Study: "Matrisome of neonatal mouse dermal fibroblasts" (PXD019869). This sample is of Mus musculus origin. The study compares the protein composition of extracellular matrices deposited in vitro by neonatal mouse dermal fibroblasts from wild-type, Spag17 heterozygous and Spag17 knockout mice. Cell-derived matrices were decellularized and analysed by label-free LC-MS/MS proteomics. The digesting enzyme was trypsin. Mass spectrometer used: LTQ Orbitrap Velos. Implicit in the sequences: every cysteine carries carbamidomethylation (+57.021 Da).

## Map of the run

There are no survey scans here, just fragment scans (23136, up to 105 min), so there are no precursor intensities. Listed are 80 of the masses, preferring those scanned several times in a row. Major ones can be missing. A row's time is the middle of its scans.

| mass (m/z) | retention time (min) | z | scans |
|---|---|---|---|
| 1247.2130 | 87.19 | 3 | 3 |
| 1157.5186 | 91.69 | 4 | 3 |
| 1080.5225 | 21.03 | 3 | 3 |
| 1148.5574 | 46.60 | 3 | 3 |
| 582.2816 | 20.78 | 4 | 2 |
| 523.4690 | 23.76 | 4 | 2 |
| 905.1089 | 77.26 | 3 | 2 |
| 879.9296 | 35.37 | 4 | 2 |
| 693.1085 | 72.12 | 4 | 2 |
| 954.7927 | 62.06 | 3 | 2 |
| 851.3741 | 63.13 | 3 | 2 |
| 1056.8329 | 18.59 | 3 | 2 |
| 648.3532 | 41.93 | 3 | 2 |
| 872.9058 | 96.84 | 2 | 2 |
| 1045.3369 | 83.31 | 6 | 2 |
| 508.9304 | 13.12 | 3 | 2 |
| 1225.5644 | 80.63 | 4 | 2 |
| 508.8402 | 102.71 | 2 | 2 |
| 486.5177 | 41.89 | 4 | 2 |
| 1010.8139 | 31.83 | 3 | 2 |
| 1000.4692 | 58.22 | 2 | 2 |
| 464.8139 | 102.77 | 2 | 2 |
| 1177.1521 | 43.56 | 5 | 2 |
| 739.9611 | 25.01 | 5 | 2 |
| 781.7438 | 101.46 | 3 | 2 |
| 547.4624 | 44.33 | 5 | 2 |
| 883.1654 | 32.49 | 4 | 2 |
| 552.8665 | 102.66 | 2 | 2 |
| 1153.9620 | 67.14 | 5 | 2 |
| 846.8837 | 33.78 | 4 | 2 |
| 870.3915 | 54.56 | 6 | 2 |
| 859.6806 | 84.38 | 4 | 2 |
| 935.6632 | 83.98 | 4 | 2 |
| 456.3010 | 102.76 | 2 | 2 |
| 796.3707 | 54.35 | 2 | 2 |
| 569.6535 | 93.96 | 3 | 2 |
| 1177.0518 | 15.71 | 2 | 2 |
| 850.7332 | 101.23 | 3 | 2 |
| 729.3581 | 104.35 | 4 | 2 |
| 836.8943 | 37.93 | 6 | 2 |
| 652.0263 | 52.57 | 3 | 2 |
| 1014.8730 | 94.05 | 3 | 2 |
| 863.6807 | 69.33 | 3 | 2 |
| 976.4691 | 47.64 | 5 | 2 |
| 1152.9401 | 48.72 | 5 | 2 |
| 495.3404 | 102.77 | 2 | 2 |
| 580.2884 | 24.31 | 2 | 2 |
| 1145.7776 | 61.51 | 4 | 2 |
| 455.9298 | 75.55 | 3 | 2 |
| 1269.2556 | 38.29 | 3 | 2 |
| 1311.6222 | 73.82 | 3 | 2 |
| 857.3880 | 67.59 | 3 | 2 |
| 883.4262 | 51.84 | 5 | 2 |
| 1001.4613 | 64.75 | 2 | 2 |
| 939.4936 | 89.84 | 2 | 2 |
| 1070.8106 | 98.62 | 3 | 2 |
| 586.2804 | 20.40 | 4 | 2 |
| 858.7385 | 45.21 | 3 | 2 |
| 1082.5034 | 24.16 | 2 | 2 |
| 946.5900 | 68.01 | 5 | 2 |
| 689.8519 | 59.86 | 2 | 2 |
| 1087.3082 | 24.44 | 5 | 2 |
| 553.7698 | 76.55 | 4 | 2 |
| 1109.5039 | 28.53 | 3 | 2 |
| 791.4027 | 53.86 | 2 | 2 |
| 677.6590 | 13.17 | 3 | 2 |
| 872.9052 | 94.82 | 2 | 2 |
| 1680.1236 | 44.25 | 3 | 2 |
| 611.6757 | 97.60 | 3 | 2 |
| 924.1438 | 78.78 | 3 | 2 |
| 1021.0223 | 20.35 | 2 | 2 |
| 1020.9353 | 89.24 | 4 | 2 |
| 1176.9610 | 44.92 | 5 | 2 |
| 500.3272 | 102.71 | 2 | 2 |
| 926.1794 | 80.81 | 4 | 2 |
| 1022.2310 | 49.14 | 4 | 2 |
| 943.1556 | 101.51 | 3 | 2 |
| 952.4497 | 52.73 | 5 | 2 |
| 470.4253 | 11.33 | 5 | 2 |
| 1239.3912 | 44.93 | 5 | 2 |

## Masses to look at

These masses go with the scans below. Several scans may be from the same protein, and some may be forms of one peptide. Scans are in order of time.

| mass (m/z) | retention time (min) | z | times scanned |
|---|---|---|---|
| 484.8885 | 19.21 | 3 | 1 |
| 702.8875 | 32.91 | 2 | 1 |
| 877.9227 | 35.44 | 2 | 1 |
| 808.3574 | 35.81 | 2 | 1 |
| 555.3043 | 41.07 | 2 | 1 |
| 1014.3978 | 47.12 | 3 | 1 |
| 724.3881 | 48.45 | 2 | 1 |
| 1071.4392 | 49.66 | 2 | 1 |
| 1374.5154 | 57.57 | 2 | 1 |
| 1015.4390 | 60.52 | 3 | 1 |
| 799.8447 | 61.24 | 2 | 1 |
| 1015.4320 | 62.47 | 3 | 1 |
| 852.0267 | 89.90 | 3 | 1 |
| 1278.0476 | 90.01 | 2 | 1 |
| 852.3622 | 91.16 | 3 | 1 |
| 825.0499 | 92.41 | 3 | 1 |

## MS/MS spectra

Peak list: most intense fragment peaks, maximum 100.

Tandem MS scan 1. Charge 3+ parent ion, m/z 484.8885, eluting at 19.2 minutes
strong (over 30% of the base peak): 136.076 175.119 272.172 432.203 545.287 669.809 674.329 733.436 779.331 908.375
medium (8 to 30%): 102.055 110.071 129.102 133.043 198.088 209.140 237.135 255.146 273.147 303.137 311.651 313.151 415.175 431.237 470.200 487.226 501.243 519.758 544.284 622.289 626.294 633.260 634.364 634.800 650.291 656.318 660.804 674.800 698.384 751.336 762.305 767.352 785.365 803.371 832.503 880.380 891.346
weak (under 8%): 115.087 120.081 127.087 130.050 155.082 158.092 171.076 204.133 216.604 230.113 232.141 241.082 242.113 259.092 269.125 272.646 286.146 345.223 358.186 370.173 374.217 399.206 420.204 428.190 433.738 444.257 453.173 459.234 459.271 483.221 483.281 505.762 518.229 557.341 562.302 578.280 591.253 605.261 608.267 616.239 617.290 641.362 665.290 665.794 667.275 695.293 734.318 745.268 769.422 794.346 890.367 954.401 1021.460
Marked peaks:
ion	m/z
y1	175.119
y2	272.172
y3	432.203
y3^2	216.604
y4	545.287
y4^2	273.147
y5	674.329
y6	803.371
y9^2	626.294
y10^2	669.809
b3	358.186
b4	487.226
b5	650.291
b6	779.331
b7	908.375
b8	1021.460
b9^2	591.253
y1-NH3	158.092
y2-NH3	255.146
y3-NH3	415.175
y5-H2O	656.318
y6-H2O	785.365
y9-H2O^2	617.290
y10-H2O^2	660.804
b4-NH3	470.200
b5-NH3	633.260
b6-NH3	762.305
b7-H2O	890.367
b7-NH3	891.346
a4	459.234
a6	751.336
a7	880.380
internal EE-H2O	241.082
internal EE	259.092
imm(E)	102.055
imm(C(cam))	133.043
imm(Y)	136.076
Match: NSREYEELCPR - 99%
Protein: Fibrillin-1 (Fbn1, Q61554)

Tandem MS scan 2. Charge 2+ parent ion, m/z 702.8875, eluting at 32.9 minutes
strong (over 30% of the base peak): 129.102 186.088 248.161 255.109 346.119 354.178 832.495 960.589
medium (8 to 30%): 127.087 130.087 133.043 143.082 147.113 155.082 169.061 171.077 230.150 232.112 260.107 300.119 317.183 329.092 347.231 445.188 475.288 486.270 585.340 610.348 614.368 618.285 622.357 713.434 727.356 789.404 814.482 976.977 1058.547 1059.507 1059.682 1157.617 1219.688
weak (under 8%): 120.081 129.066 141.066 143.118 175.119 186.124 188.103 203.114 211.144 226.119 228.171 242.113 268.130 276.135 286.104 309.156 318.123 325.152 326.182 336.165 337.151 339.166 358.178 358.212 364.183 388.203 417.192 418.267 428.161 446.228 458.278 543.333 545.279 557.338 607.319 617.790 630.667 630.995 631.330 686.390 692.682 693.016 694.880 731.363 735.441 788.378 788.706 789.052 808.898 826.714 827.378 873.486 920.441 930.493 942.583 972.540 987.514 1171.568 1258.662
Marked peaks:
ion	m/z
y1	147.113
y2	248.161
y3	347.231
y4	418.267
y5	475.288
y6	622.357
y7	735.441
y8	832.495
y9	960.589
y11	1219.688
y11^2	610.348
b2	186.088
b3	346.119
b4	445.188
b8	930.493
b9	987.514
b10	1058.547
b11	1157.617
b12	1258.662
y1-H2O	129.102
y1-NH3	130.087
y2-H2O	230.150
y8-H2O	814.482
y9-H2O	942.583
b2-NH3	169.061
b3-NH3	329.092
b4-NH3	428.161
a3	318.123
a4	417.192
internal GA	129.066
internal PL	211.144
internal VK	228.171
internal CV-CO	232.112
internal CV	260.107
internal FGA	276.135
internal PLF	358.212
internal CVK	388.203
internal PLFGA	486.270
internal PLFGAV	585.340
imm(F)	120.081
imm(C(cam))	133.043
Match: GQCVKPLFGAVTK - 99%
Protein: Fibrillin-1 (Fbn1, Q61554)

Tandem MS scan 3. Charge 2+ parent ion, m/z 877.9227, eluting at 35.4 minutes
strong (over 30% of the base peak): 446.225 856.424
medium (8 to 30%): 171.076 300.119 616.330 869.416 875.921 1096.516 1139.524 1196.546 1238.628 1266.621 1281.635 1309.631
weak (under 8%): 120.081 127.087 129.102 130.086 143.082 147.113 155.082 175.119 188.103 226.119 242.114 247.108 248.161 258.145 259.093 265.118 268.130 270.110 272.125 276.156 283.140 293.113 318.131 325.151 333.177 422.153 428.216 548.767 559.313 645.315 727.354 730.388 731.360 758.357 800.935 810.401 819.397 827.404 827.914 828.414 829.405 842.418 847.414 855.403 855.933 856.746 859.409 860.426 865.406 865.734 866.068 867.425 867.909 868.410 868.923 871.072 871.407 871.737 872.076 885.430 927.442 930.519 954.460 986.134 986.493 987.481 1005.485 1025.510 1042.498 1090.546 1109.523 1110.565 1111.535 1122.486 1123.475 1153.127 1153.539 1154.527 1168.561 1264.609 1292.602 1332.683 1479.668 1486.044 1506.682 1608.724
Marked peaks:
ion	m/z
y1	147.113
y2	248.161
y9	930.519
y10	1090.546
y12	1332.683
y13^2	731.360
b2	293.113
b3	422.153
b13	1506.682
y1-H2O	129.102
y1-NH3	130.086
a2	265.118
parent-H2O^2	868.410
imm(F)	120.081
Match: EYEELCPRGPGFATK selected as M+1 - 35%; else something unlisted - 65%
Protein: Fibrillin-1 (Fbn1, Q61554), if the peptide is right

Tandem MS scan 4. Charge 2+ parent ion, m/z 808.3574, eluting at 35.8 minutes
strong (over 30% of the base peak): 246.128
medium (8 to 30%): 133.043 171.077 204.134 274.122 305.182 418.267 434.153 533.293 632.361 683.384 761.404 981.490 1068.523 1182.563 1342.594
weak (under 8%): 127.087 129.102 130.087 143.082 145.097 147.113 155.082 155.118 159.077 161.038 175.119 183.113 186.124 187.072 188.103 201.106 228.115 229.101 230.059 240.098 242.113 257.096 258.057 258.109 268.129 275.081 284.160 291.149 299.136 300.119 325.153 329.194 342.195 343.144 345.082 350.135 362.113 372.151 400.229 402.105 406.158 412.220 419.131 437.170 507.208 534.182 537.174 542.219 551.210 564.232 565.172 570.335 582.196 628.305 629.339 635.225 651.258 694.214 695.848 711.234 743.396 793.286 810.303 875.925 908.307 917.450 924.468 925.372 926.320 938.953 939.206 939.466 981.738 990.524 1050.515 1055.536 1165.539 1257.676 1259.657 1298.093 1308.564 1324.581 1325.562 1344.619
Marked peaks:
ion	m/z
y1	147.113
y2	204.134
y3	305.182
y4	418.267
y5	533.293
y6	632.361
y7	761.404
y8	924.468
y9	981.490
y10	1068.523
y11	1182.563
y12	1342.594
b2	274.122
b3	434.153
b5	635.225
y1-H2O	129.102
y1-NH3	130.087
y2-H2O	186.124
y7-H2O	743.396
y10-H2O	1050.515
y11-NH3	1165.539
y12-H2O	1324.581
y12-NH3	1325.562
a1	133.043
a2	246.128
a3	406.158
internal TG	159.077
internal CN	275.081
internal GYE	350.135
internal CNS	362.113
internal CNSG	419.131
internal SGYE	437.170
internal YEVD	507.208
Match: CICNSGYEVDITGK - 99%
Protein: Fibrillin-1 (Fbn1, Q61554)

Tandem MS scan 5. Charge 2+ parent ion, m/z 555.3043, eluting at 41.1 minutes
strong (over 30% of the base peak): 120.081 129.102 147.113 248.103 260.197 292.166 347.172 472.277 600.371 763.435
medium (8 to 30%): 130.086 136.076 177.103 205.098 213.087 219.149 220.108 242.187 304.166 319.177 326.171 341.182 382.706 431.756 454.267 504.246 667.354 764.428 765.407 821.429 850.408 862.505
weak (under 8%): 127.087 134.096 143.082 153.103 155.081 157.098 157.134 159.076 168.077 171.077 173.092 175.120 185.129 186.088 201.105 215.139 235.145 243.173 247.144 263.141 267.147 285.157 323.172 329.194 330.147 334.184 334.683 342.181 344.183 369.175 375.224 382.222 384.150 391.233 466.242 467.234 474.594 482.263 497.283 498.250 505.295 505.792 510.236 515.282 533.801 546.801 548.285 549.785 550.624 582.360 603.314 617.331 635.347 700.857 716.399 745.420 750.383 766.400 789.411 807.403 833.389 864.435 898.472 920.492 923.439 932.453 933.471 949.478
Marked peaks:
ion	m/z
y1	147.113
y2	260.197
y3	375.224
y4	472.277
y5	600.371
y6	763.435
y6^2	382.222
y7	862.505
y7^2	431.756
y8^2	505.295
b2	248.103
b3	347.172
b4	510.236
b7	850.408
y1-H2O	129.102
y1-NH3	130.086
y2-H2O	242.187
y2-NH3	243.173
y4-H2O	454.267
y5-H2O	582.360
y6-H2O	745.420
b7-NH3	833.389
a2	220.108
a3	319.177
internal PD	213.087
internal FV-CO	219.149
internal VY-CO	235.145
internal FV	247.144
internal VY	263.141
internal YK	292.166
internal PDL	326.171
internal KPD	341.182
internal VYK	391.233
internal YKPD	504.246
imm(F)	120.081
imm(Y)	136.076
y8^2 iso1	505.792
Match: (+43.01)-GFVYKPDLK - 90%
Protein: Fibrillin-1 (Fbn1, Q61554)

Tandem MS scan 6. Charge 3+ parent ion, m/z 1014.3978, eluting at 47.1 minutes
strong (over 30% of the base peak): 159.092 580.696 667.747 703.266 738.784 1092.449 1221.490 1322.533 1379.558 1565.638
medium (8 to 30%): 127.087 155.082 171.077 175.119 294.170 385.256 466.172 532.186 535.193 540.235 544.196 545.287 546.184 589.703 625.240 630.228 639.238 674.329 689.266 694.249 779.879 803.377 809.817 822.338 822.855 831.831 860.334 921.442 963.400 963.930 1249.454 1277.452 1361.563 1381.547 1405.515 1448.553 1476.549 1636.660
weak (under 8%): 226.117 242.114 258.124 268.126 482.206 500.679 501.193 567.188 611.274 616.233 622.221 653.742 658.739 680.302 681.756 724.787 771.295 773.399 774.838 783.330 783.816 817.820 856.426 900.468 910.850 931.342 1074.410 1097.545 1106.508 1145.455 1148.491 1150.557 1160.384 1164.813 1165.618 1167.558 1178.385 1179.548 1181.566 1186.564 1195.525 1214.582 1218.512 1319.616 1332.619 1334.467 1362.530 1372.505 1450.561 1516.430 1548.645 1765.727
Marked peaks:
ion	m/z
y1	175.119
y3	385.256
y4	545.287
y5	674.329
y6	803.377
y7	963.400
y7^2	482.206
y8	1092.449
y9	1221.490
y10	1322.533
y11	1379.558
y12	1565.638
y12^2	783.330
y13	1636.660
b2	294.170
b4	540.235
b5	611.274
b6	771.295
b7	931.342
b7^2	466.172
b8^2	546.184
b9	1178.385
b9^2	589.703
b10	1277.452
b10^2	639.238
b11	1334.467
b11^2	667.747
b12	1405.515
b12^2	703.266
b13	1476.549
b13^2	738.784
b14^2	831.831
b15^2	860.334
b16^2	910.850
y11-H2O	1361.563
y11-NH3	1362.530
b9-H2O	1160.384
b9-H2O^2	580.696
b10-H2O^2	630.228
b11-H2O^2	658.739
b12-H2O^2	694.249
internal AW	258.124
imm(W)	159.092
Match: HRMDACCCSVGAAWGTEECEECPLR - 99%
Protein: Fibrillin-1 (Fbn1, Q61554)

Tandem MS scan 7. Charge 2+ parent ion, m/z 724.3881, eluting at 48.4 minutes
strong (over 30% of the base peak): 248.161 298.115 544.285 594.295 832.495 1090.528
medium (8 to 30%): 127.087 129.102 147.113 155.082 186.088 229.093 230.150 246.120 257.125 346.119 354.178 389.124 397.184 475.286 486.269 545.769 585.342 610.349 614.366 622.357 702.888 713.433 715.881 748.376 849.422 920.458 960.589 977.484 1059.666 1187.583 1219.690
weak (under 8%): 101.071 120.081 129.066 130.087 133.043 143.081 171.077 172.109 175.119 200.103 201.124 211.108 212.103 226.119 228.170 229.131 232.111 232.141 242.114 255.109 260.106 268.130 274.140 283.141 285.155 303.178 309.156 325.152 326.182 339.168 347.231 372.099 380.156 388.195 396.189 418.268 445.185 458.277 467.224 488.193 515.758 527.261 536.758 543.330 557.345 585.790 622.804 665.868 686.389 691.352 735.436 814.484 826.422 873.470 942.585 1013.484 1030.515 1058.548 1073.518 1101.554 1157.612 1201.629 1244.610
Relative to scan 2, this peptide measures about 43.00 Da heavier. The peaks in common include that scan's y4, y5, y6, y7, y8, y9, y11 and y11^2. Moved by the same mass: that scan's b2 to 229.093, b3 to 389.124, b4 to 488.193, b9 to 1030.515, b10 to 1101.554.
Marked peaks:
ion	m/z
y1	147.113
y2	248.161
y3	347.231
y4	418.268
y5	475.286
y6	622.357
y7	735.436
y8	832.495
y9	960.589
y10	1059.666
y11	1219.690
y11^2	610.349
b2	229.093
b3	389.124
b4	488.193
b7	826.422
b9	1030.515
b9^2	515.758
b10	1101.554
y1-H2O	129.102
y1-NH3	130.087
y2-H2O	230.150
y8-H2O	814.484
y9-H2O	942.585
y12-NH3^2	665.868
b3-NH3	372.099
b9-NH3	1013.484
parent-NH3^2	715.881
internal PLFGA	486.269
internal PLFGAV	585.342
imm(Q)	101.071
imm(F)	120.081
imm(C(cam))	133.043
Match: (+43.01)-GQCVKPLFGAVTK - 85%; else something unlisted - 15%
Protein: Fibrillin-1 (Fbn1, Q61554)

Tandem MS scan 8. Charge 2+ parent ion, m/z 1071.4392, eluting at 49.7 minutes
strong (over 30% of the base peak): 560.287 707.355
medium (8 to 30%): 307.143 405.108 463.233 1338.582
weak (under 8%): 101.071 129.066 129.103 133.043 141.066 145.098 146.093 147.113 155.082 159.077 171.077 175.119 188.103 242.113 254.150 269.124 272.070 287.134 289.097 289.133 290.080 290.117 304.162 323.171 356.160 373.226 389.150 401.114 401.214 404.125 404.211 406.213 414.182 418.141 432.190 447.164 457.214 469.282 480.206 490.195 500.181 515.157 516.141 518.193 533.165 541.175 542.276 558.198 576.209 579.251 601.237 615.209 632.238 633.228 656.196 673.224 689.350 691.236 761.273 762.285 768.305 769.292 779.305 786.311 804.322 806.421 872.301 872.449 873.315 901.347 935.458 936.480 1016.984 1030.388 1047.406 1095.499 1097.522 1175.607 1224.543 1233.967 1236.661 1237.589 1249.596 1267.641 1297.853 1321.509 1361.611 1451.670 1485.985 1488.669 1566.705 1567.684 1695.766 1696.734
Marked peaks:
ion	m/z
y1	147.113
y2	307.143
y3	406.213
y4	463.233
y5	560.287
y6	707.355
y7	806.421
y8	935.458
y9	1095.499
y10	1224.543
y11	1338.582
y12	1451.670
y13	1566.705
b2	159.077
b3	287.134
b4	447.164
b5	576.209
b6	691.236
b7	804.322
b9	1047.406
y1-H2O	129.103
y2-H2O	289.133
y2-NH3	290.117
b2-H2O	141.066
b3-H2O	269.124
b5-H2O	558.198
b6-H2O	673.224
b7-H2O	786.311
b8-NH3	901.347
b9-NH3	1030.388
internal PG	155.082
internal PGV	254.150
internal CE-H2O	272.070
internal QC	289.097
internal CE	290.080
internal CEV	389.150
internal NEC	404.125
internal CED	405.108
internal PGVC	414.182
internal QCE	418.141
internal CEDI	518.193
internal QCED	533.165
imm(Q)	101.071
imm(C(cam))	133.043
Match: GTQCEDINECEVFPGVCK - 90%
Protein: Fibrillin-1 (Fbn1, Q61554)

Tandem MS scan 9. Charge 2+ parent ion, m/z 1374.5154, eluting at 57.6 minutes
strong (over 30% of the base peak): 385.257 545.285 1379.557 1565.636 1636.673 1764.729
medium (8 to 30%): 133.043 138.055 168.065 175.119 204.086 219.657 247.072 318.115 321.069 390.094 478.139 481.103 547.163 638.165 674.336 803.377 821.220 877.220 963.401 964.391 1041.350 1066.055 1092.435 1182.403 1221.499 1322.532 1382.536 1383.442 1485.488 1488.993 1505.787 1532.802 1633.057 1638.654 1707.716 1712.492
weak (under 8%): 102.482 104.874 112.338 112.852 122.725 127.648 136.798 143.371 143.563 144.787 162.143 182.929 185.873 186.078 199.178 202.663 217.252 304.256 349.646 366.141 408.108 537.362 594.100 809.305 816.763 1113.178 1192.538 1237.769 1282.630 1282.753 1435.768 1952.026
Against scan 6, this peptide measures about 293.16 Da lighter. Shared peaks include scan 6's y6, y7, y8, y9, y10, y11, y12 and y13. Moved by the same mass: scan 6's b5 to 318.115 (b3 here), b6 to 478.139 (b4 here).
Marked peaks:
ion	m/z
y1	175.119
y3	385.257
y4	545.285
y5	674.336
y6	803.377
y7	963.401
y8	1092.435
y9	1221.499
y10	1322.532
y11	1379.557
y12	1565.636
y13	1636.673
y14	1707.716
y15	1764.729
b2	247.072
b3	318.115
b4	478.139
b5	638.165
internal CC	321.069
internal CCC	481.103
imm(C(cam))	133.043
Match: MDACCCSVGAAWGTEECEECPLR - 99%
Protein: Fibrillin-1 (Fbn1, Q61554)

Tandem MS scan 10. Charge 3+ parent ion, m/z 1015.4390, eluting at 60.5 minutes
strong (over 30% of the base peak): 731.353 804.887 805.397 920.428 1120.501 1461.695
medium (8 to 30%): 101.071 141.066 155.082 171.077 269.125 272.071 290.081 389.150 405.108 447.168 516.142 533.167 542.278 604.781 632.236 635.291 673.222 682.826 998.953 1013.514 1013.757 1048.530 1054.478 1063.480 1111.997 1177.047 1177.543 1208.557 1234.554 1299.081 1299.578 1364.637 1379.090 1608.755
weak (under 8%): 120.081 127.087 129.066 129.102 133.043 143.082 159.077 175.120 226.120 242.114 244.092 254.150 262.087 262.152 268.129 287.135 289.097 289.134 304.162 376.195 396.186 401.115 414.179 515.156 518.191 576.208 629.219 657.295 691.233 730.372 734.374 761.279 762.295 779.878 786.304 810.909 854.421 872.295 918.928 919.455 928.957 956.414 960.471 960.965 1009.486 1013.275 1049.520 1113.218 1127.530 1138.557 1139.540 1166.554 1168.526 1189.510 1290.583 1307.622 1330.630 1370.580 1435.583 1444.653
Marked peaks:
ion	m/z
y1	175.120
y2	262.152
y3	376.195
y5	635.291
y7	805.397
y8	920.428
y9	1048.530
y10	1208.557
y10^2	604.781
y11	1307.622
y12	1364.637
y12^2	682.826
y13	1461.695
y13^2	731.353
y14	1608.755
y14^2	804.887
y15^2	854.421
y17^2	998.953
y18^2	1063.480
y19^2	1120.501
y20^2	1177.047
y21^2	1234.554
y22^2	1299.081
y23^2	1379.090
b2	159.077
b3	287.135
b4	447.168
b5	576.208
b6	691.233
y6-H2O	730.372
y11-NH3	1290.583
y13-NH3	1444.653
y18-H2O^2	1054.478
y19-NH3^2	1111.997
y20-NH3^2	1168.526
y23-NH3^2	1370.580
b2-H2O	141.066
b3-H2O	269.125
b6-H2O	673.222
b7-H2O	786.304
internal PG-CO	127.087
internal PG	155.082
internal NE	244.092
internal PGV	254.150
internal CE-CO	262.087
internal CE-H2O	272.071
internal QC	289.097
internal CK	289.134
internal CE	290.081
internal CEV	389.150
internal CED	405.108
internal PGVC	414.179
internal CEDI	518.191
internal QCED	533.167
internal PGVCK	542.278
imm(Q)	101.071
imm(F)	120.081
imm(C(cam))	133.043
y20^2 iso1	1177.543
y22^2 iso1	1299.578
Match: GTQCEDINECEVFPGVCKN(+0.98)GLCVNSR selected as M+1 - 90%
Protein: Fibrillin-1 (Fbn1, Q61554)

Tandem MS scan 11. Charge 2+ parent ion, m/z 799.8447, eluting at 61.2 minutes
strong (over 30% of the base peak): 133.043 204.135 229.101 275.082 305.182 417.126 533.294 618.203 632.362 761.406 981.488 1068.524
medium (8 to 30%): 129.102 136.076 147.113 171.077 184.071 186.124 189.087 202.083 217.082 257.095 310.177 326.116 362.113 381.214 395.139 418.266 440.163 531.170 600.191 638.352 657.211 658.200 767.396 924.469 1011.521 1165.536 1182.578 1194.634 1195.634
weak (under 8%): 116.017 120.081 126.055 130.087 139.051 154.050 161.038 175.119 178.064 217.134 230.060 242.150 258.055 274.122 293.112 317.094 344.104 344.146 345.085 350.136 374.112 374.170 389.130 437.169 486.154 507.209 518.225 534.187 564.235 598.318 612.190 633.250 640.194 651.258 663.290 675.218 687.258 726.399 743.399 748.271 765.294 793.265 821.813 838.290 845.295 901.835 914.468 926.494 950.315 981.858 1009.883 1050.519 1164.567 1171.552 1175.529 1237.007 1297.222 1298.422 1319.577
Marked peaks: none made
Match: no confident match

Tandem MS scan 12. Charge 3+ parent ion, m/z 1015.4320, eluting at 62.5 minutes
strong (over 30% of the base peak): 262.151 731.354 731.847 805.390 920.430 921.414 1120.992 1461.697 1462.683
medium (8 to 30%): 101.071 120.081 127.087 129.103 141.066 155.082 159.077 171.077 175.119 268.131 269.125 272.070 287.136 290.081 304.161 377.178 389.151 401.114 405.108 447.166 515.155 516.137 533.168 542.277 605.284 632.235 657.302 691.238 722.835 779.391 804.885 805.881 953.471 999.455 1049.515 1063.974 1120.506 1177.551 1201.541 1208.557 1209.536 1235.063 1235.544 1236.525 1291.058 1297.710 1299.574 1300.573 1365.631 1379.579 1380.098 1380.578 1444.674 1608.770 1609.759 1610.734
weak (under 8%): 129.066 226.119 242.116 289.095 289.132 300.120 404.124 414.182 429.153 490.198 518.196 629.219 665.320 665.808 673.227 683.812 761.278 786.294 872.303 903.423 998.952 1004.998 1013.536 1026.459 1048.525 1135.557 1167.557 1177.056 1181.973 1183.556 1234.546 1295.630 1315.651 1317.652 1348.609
Compared with scan 8, this peptide measures about 902.41 Da heavier. Recurring here: scan 8's b2, b3, b4 and b6. Moved by the same mass: scan 8's y1 to 1049.515 (y9 here), y2 to 1209.536 (y10 here), y4 to 1365.631 (y12 here), y5 to 1462.683 (y13 here), y6 to 1609.759 (y14 here).
Marked peaks:
ion	m/z
y1	175.119
y2	262.151
y3	377.178
y8	921.414
y9	1049.515
y10	1209.536
y12	1365.631
y13	1462.683
y13^2	731.847
y14	1609.759
y14^2	805.390
y17^2	999.455
y18^2	1063.974
y19^2	1120.992
y20^2	1177.551
y21^2	1235.063
y22^2	1299.574
y23^2	1379.579
b2	159.077
b3	287.136
b4	447.166
b6	691.238
y6-H2O	731.354
y12-NH3	1348.609
y13-H2O	1444.674
y13-H2O^2	722.835
y22-NH3^2	1291.058
b2-H2O	141.066
b3-H2O	269.125
b4-H2O	429.153
b6-H2O	673.227
internal PG-CO	127.087
internal PG	155.082
internal CE-H2O	272.070
internal QC	289.095
internal CK	289.132
internal CE	290.081
internal CEV	389.151
internal NEC	404.124
internal CED	405.108
internal PGVC	414.182
internal CEDI	518.196
internal QCED	533.168
internal PGVCK	542.277
internal PGVCKN(+0.98)	657.302
imm(Q)	101.071
imm(F)	120.081
Match: GTQCEDINECEVFPGVCKN(+0.98)GLCVN(+0.98)SR - 90%
Protein: Fibrillin-1 (Fbn1, Q61554)

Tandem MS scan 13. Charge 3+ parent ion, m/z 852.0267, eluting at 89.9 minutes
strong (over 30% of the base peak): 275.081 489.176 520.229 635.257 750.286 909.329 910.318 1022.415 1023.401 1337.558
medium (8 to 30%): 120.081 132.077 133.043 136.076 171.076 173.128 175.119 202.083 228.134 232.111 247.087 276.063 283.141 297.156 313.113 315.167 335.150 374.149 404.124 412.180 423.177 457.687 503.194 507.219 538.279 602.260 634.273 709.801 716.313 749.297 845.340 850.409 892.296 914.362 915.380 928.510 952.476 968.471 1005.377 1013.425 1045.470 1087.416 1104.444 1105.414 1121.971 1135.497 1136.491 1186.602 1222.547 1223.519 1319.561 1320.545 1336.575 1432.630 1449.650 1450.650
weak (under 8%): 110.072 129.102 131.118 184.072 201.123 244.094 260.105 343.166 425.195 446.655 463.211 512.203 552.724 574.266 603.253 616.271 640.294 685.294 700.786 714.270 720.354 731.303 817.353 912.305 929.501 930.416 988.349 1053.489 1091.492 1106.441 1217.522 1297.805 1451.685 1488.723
Marked peaks:
ion	m/z
y1	175.119
y2	335.150
y3	463.211
y3^2	232.111
y4	520.229
y5	635.257
y6	750.286
y7	910.318
y8	1023.401
y8^2	512.203
y9	1136.491
y10	1223.519
y11	1337.558
y12	1450.650
b2	275.081
b3	374.149
b4	489.176
b5	602.260
b6	716.313
b7	845.340
b8	1005.377
b9	1104.444
b10	1217.522
y7-H2O	892.296
y7-H2O^2	446.655
y10-H2O^2	603.253
y11-H2O	1319.561
y11-NH3	1320.545
y12-H2O	1432.630
b8-NH3	988.349
b9-NH3	1087.416
a2	247.087
a5	574.266
a7	817.353
internal SL-CO	173.128
internal NS-H2O	184.072
internal SL	201.123
internal NS	202.083
internal IN	228.134
internal NE	244.094
internal CV	260.105
internal CD	276.063
internal LNS-H2O	297.156
internal LNS	315.167
internal NEC	404.124
internal NECV	503.194
imm(C(cam))	133.043
Match: NCVDINECVLNSLLCDN(+0.98)GQCR - 95%
Protein: Fibrillin-1 (Fbn1, Q61554)

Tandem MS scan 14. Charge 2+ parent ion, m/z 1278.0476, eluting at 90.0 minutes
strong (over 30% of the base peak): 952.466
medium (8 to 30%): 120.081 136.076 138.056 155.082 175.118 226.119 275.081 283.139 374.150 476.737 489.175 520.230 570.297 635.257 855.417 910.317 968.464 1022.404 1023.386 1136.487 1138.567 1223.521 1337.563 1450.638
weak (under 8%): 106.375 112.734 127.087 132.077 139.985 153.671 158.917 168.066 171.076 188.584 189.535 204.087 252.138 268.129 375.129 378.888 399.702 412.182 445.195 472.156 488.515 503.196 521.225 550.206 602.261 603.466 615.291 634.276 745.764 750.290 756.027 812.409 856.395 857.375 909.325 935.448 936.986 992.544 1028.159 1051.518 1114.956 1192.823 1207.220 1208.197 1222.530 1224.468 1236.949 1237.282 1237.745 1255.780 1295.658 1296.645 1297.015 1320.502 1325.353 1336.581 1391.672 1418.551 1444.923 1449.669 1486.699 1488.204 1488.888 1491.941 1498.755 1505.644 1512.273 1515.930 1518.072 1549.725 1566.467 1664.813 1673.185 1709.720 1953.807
Marked peaks:
ion	m/z
y1	175.118
y4	520.230
y5	635.257
y6	750.290
y7	910.317
y8	1023.386
y9	1136.487
y10	1223.521
y11	1337.563
y12	1450.638
y13	1549.725
y14	1709.720
b2	275.081
b3	374.150
b4	489.175
b5	602.261
y3-H2O	445.195
y4-NH3	503.196
b4-NH3	472.156
Match: NCVDINECVLNSLLCDN(+0.98)GQCR selected as M+1 - 50%; else NCVDIN(+0.98)ECVLNSLLCDN(+0.98)GQCR - 40%
The extra dalton could be deamidation or an isotope peak.
Protein: Fibrillin-1 (Fbn1, Q61554)

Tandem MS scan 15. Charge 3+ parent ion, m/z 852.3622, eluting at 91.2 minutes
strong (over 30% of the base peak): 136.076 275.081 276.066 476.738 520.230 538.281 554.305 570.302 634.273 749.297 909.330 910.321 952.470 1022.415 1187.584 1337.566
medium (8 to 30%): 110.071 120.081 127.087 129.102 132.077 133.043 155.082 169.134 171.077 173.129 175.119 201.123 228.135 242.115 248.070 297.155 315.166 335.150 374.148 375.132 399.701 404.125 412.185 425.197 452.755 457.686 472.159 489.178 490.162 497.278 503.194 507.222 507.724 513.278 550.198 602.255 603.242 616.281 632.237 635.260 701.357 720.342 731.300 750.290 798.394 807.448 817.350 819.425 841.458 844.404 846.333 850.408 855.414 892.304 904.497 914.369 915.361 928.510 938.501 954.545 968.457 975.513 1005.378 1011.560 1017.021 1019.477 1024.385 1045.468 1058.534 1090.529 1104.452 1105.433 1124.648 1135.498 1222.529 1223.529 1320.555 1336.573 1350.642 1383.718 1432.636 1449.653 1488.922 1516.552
Marked peaks:
ion	m/z
y1	175.119
y2	335.150
y4	520.230
y5	634.273
y6	749.297
y7	909.330
y8	1022.415
y9	1135.498
y10	1222.529
y11	1336.573
y12	1449.653
b2	276.066
b3	375.132
b4	490.162
b5	603.242
b7	846.333
b9	1105.433
y7-NH3	892.304
y8-NH3	1005.378
y12-NH3	1432.636
a2	248.070
internal LNS-H2O	297.155
internal LNS	315.166
internal NEC	404.125
internal NECV	503.194
imm(C(cam))	133.043
y10 iso1	1223.529
y11 iso1	1337.566
Match: N(+0.98)CVDINECVLNSLLCDNGQCR selected as M+1 - 85%; else something unlisted - 15%
Protein: Fibrillin-1 (Fbn1, Q61554)

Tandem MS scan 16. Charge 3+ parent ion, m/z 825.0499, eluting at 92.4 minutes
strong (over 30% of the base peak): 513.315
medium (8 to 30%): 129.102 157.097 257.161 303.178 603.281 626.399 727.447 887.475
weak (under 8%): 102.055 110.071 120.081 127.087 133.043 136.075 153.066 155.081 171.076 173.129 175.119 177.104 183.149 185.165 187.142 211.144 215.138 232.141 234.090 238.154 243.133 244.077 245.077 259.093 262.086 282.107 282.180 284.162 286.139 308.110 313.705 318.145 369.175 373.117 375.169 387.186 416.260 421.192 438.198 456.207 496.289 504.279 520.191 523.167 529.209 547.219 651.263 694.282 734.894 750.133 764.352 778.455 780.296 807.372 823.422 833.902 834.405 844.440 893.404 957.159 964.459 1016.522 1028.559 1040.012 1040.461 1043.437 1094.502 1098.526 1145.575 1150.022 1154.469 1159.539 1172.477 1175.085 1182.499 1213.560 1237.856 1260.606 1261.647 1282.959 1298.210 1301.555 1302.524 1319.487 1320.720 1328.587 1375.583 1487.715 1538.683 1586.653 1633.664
Marked peaks:
ion	m/z
y1	175.119
y2	232.141
y3	303.178
y4	416.260
y5	513.315
y5^2	257.161
y6	626.399
y6^2	313.705
y7	727.447
y8	887.475
y9	1016.522
y10	1145.575
y11	1260.606
y13	1538.683
y14^2	833.902
y18^2	1094.502
b1	157.097
b2	286.139
b3	387.186
b4	547.219
b5	694.282
b6	807.372
b8	1098.526
b9	1213.560
b10	1328.587
b12	1586.653
b19^2	1150.022
y5-NH3	496.289
b3-H2O	369.175
b4-H2O	529.209
a1	129.102
internal LP-CO	183.149
internal LP	211.144
internal TL	215.138
internal TC-CO	234.090
internal TC-H2O	244.077
internal DE	245.077
internal EE	259.093
internal TC	262.086
internal PIA	282.180
internal CTL	375.169
internal CFL	421.192
internal YDDE	523.167
imm(E)	102.055
imm(F)	120.081
imm(C(cam))	133.043
imm(Y)	136.075
y14^2 iso1	834.405
Match: (+43.01)-LETCFLKYDDEECTLPIAGR - 90%
Protein: Fibrillin-1 (Fbn1, Q61554)

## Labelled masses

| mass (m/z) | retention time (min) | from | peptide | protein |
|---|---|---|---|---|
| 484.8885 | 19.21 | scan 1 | NSREYEELCPR | Fbn1 |
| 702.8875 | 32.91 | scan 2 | GQCVKPLFGAVTK | Fbn1 |
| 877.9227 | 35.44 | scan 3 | EYEELCPRGPGFATK selected as M+1 (only a guess) | Fbn1, if the peptide is right |
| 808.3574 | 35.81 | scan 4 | CICNSGYEVDITGK | Fbn1 |
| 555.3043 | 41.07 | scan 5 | (+43.01)-GFVYKPDLK | Fbn1 |
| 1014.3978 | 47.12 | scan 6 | HRMDACCCSVGAAWGTEECEECPLR | Fbn1 |
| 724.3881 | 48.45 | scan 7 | (+43.01)-GQCVKPLFGAVTK | Fbn1 |
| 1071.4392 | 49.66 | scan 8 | GTQCEDINECEVFPGVCK | Fbn1 |
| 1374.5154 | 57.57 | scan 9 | MDACCCSVGAAWGTEECEECPLR | Fbn1 |
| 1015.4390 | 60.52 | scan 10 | GTQCEDINECEVFPGVCKN(+0.98)GLCVNSR selected as M+1 | Fbn1 |
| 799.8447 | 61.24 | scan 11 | unassigned | - |
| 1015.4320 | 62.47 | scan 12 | GTQCEDINECEVFPGVCKN(+0.98)GLCVN(+0.98)SR | Fbn1 |
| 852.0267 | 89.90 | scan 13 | NCVDINECVLNSLLCDN(+0.98)GQCR | Fbn1 |
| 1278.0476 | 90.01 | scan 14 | NCVDINECVLNSLLCDN(+0.98)GQCR selected as M+1 (uncertain) | Fbn1 |
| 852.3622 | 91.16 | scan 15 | N(+0.98)CVDINECVLNSLLCDNGQCR selected as M+1 | Fbn1 |
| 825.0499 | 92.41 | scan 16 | (+43.01)-LETCFLKYDDEECTLPIAGR | Fbn1 |

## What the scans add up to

- Scans 1, 2, 4, 5, 6, 7, 8, 9, 10, 12, 13, 14, 15 and 16: 10 peptides of Fibrillin-1 (Fbn1, Q61554). These scans cover residues 670-682, 750-784, 797-805, 907-932 and 957-1012 of its 2873 residues. Scan 3 may belong here too.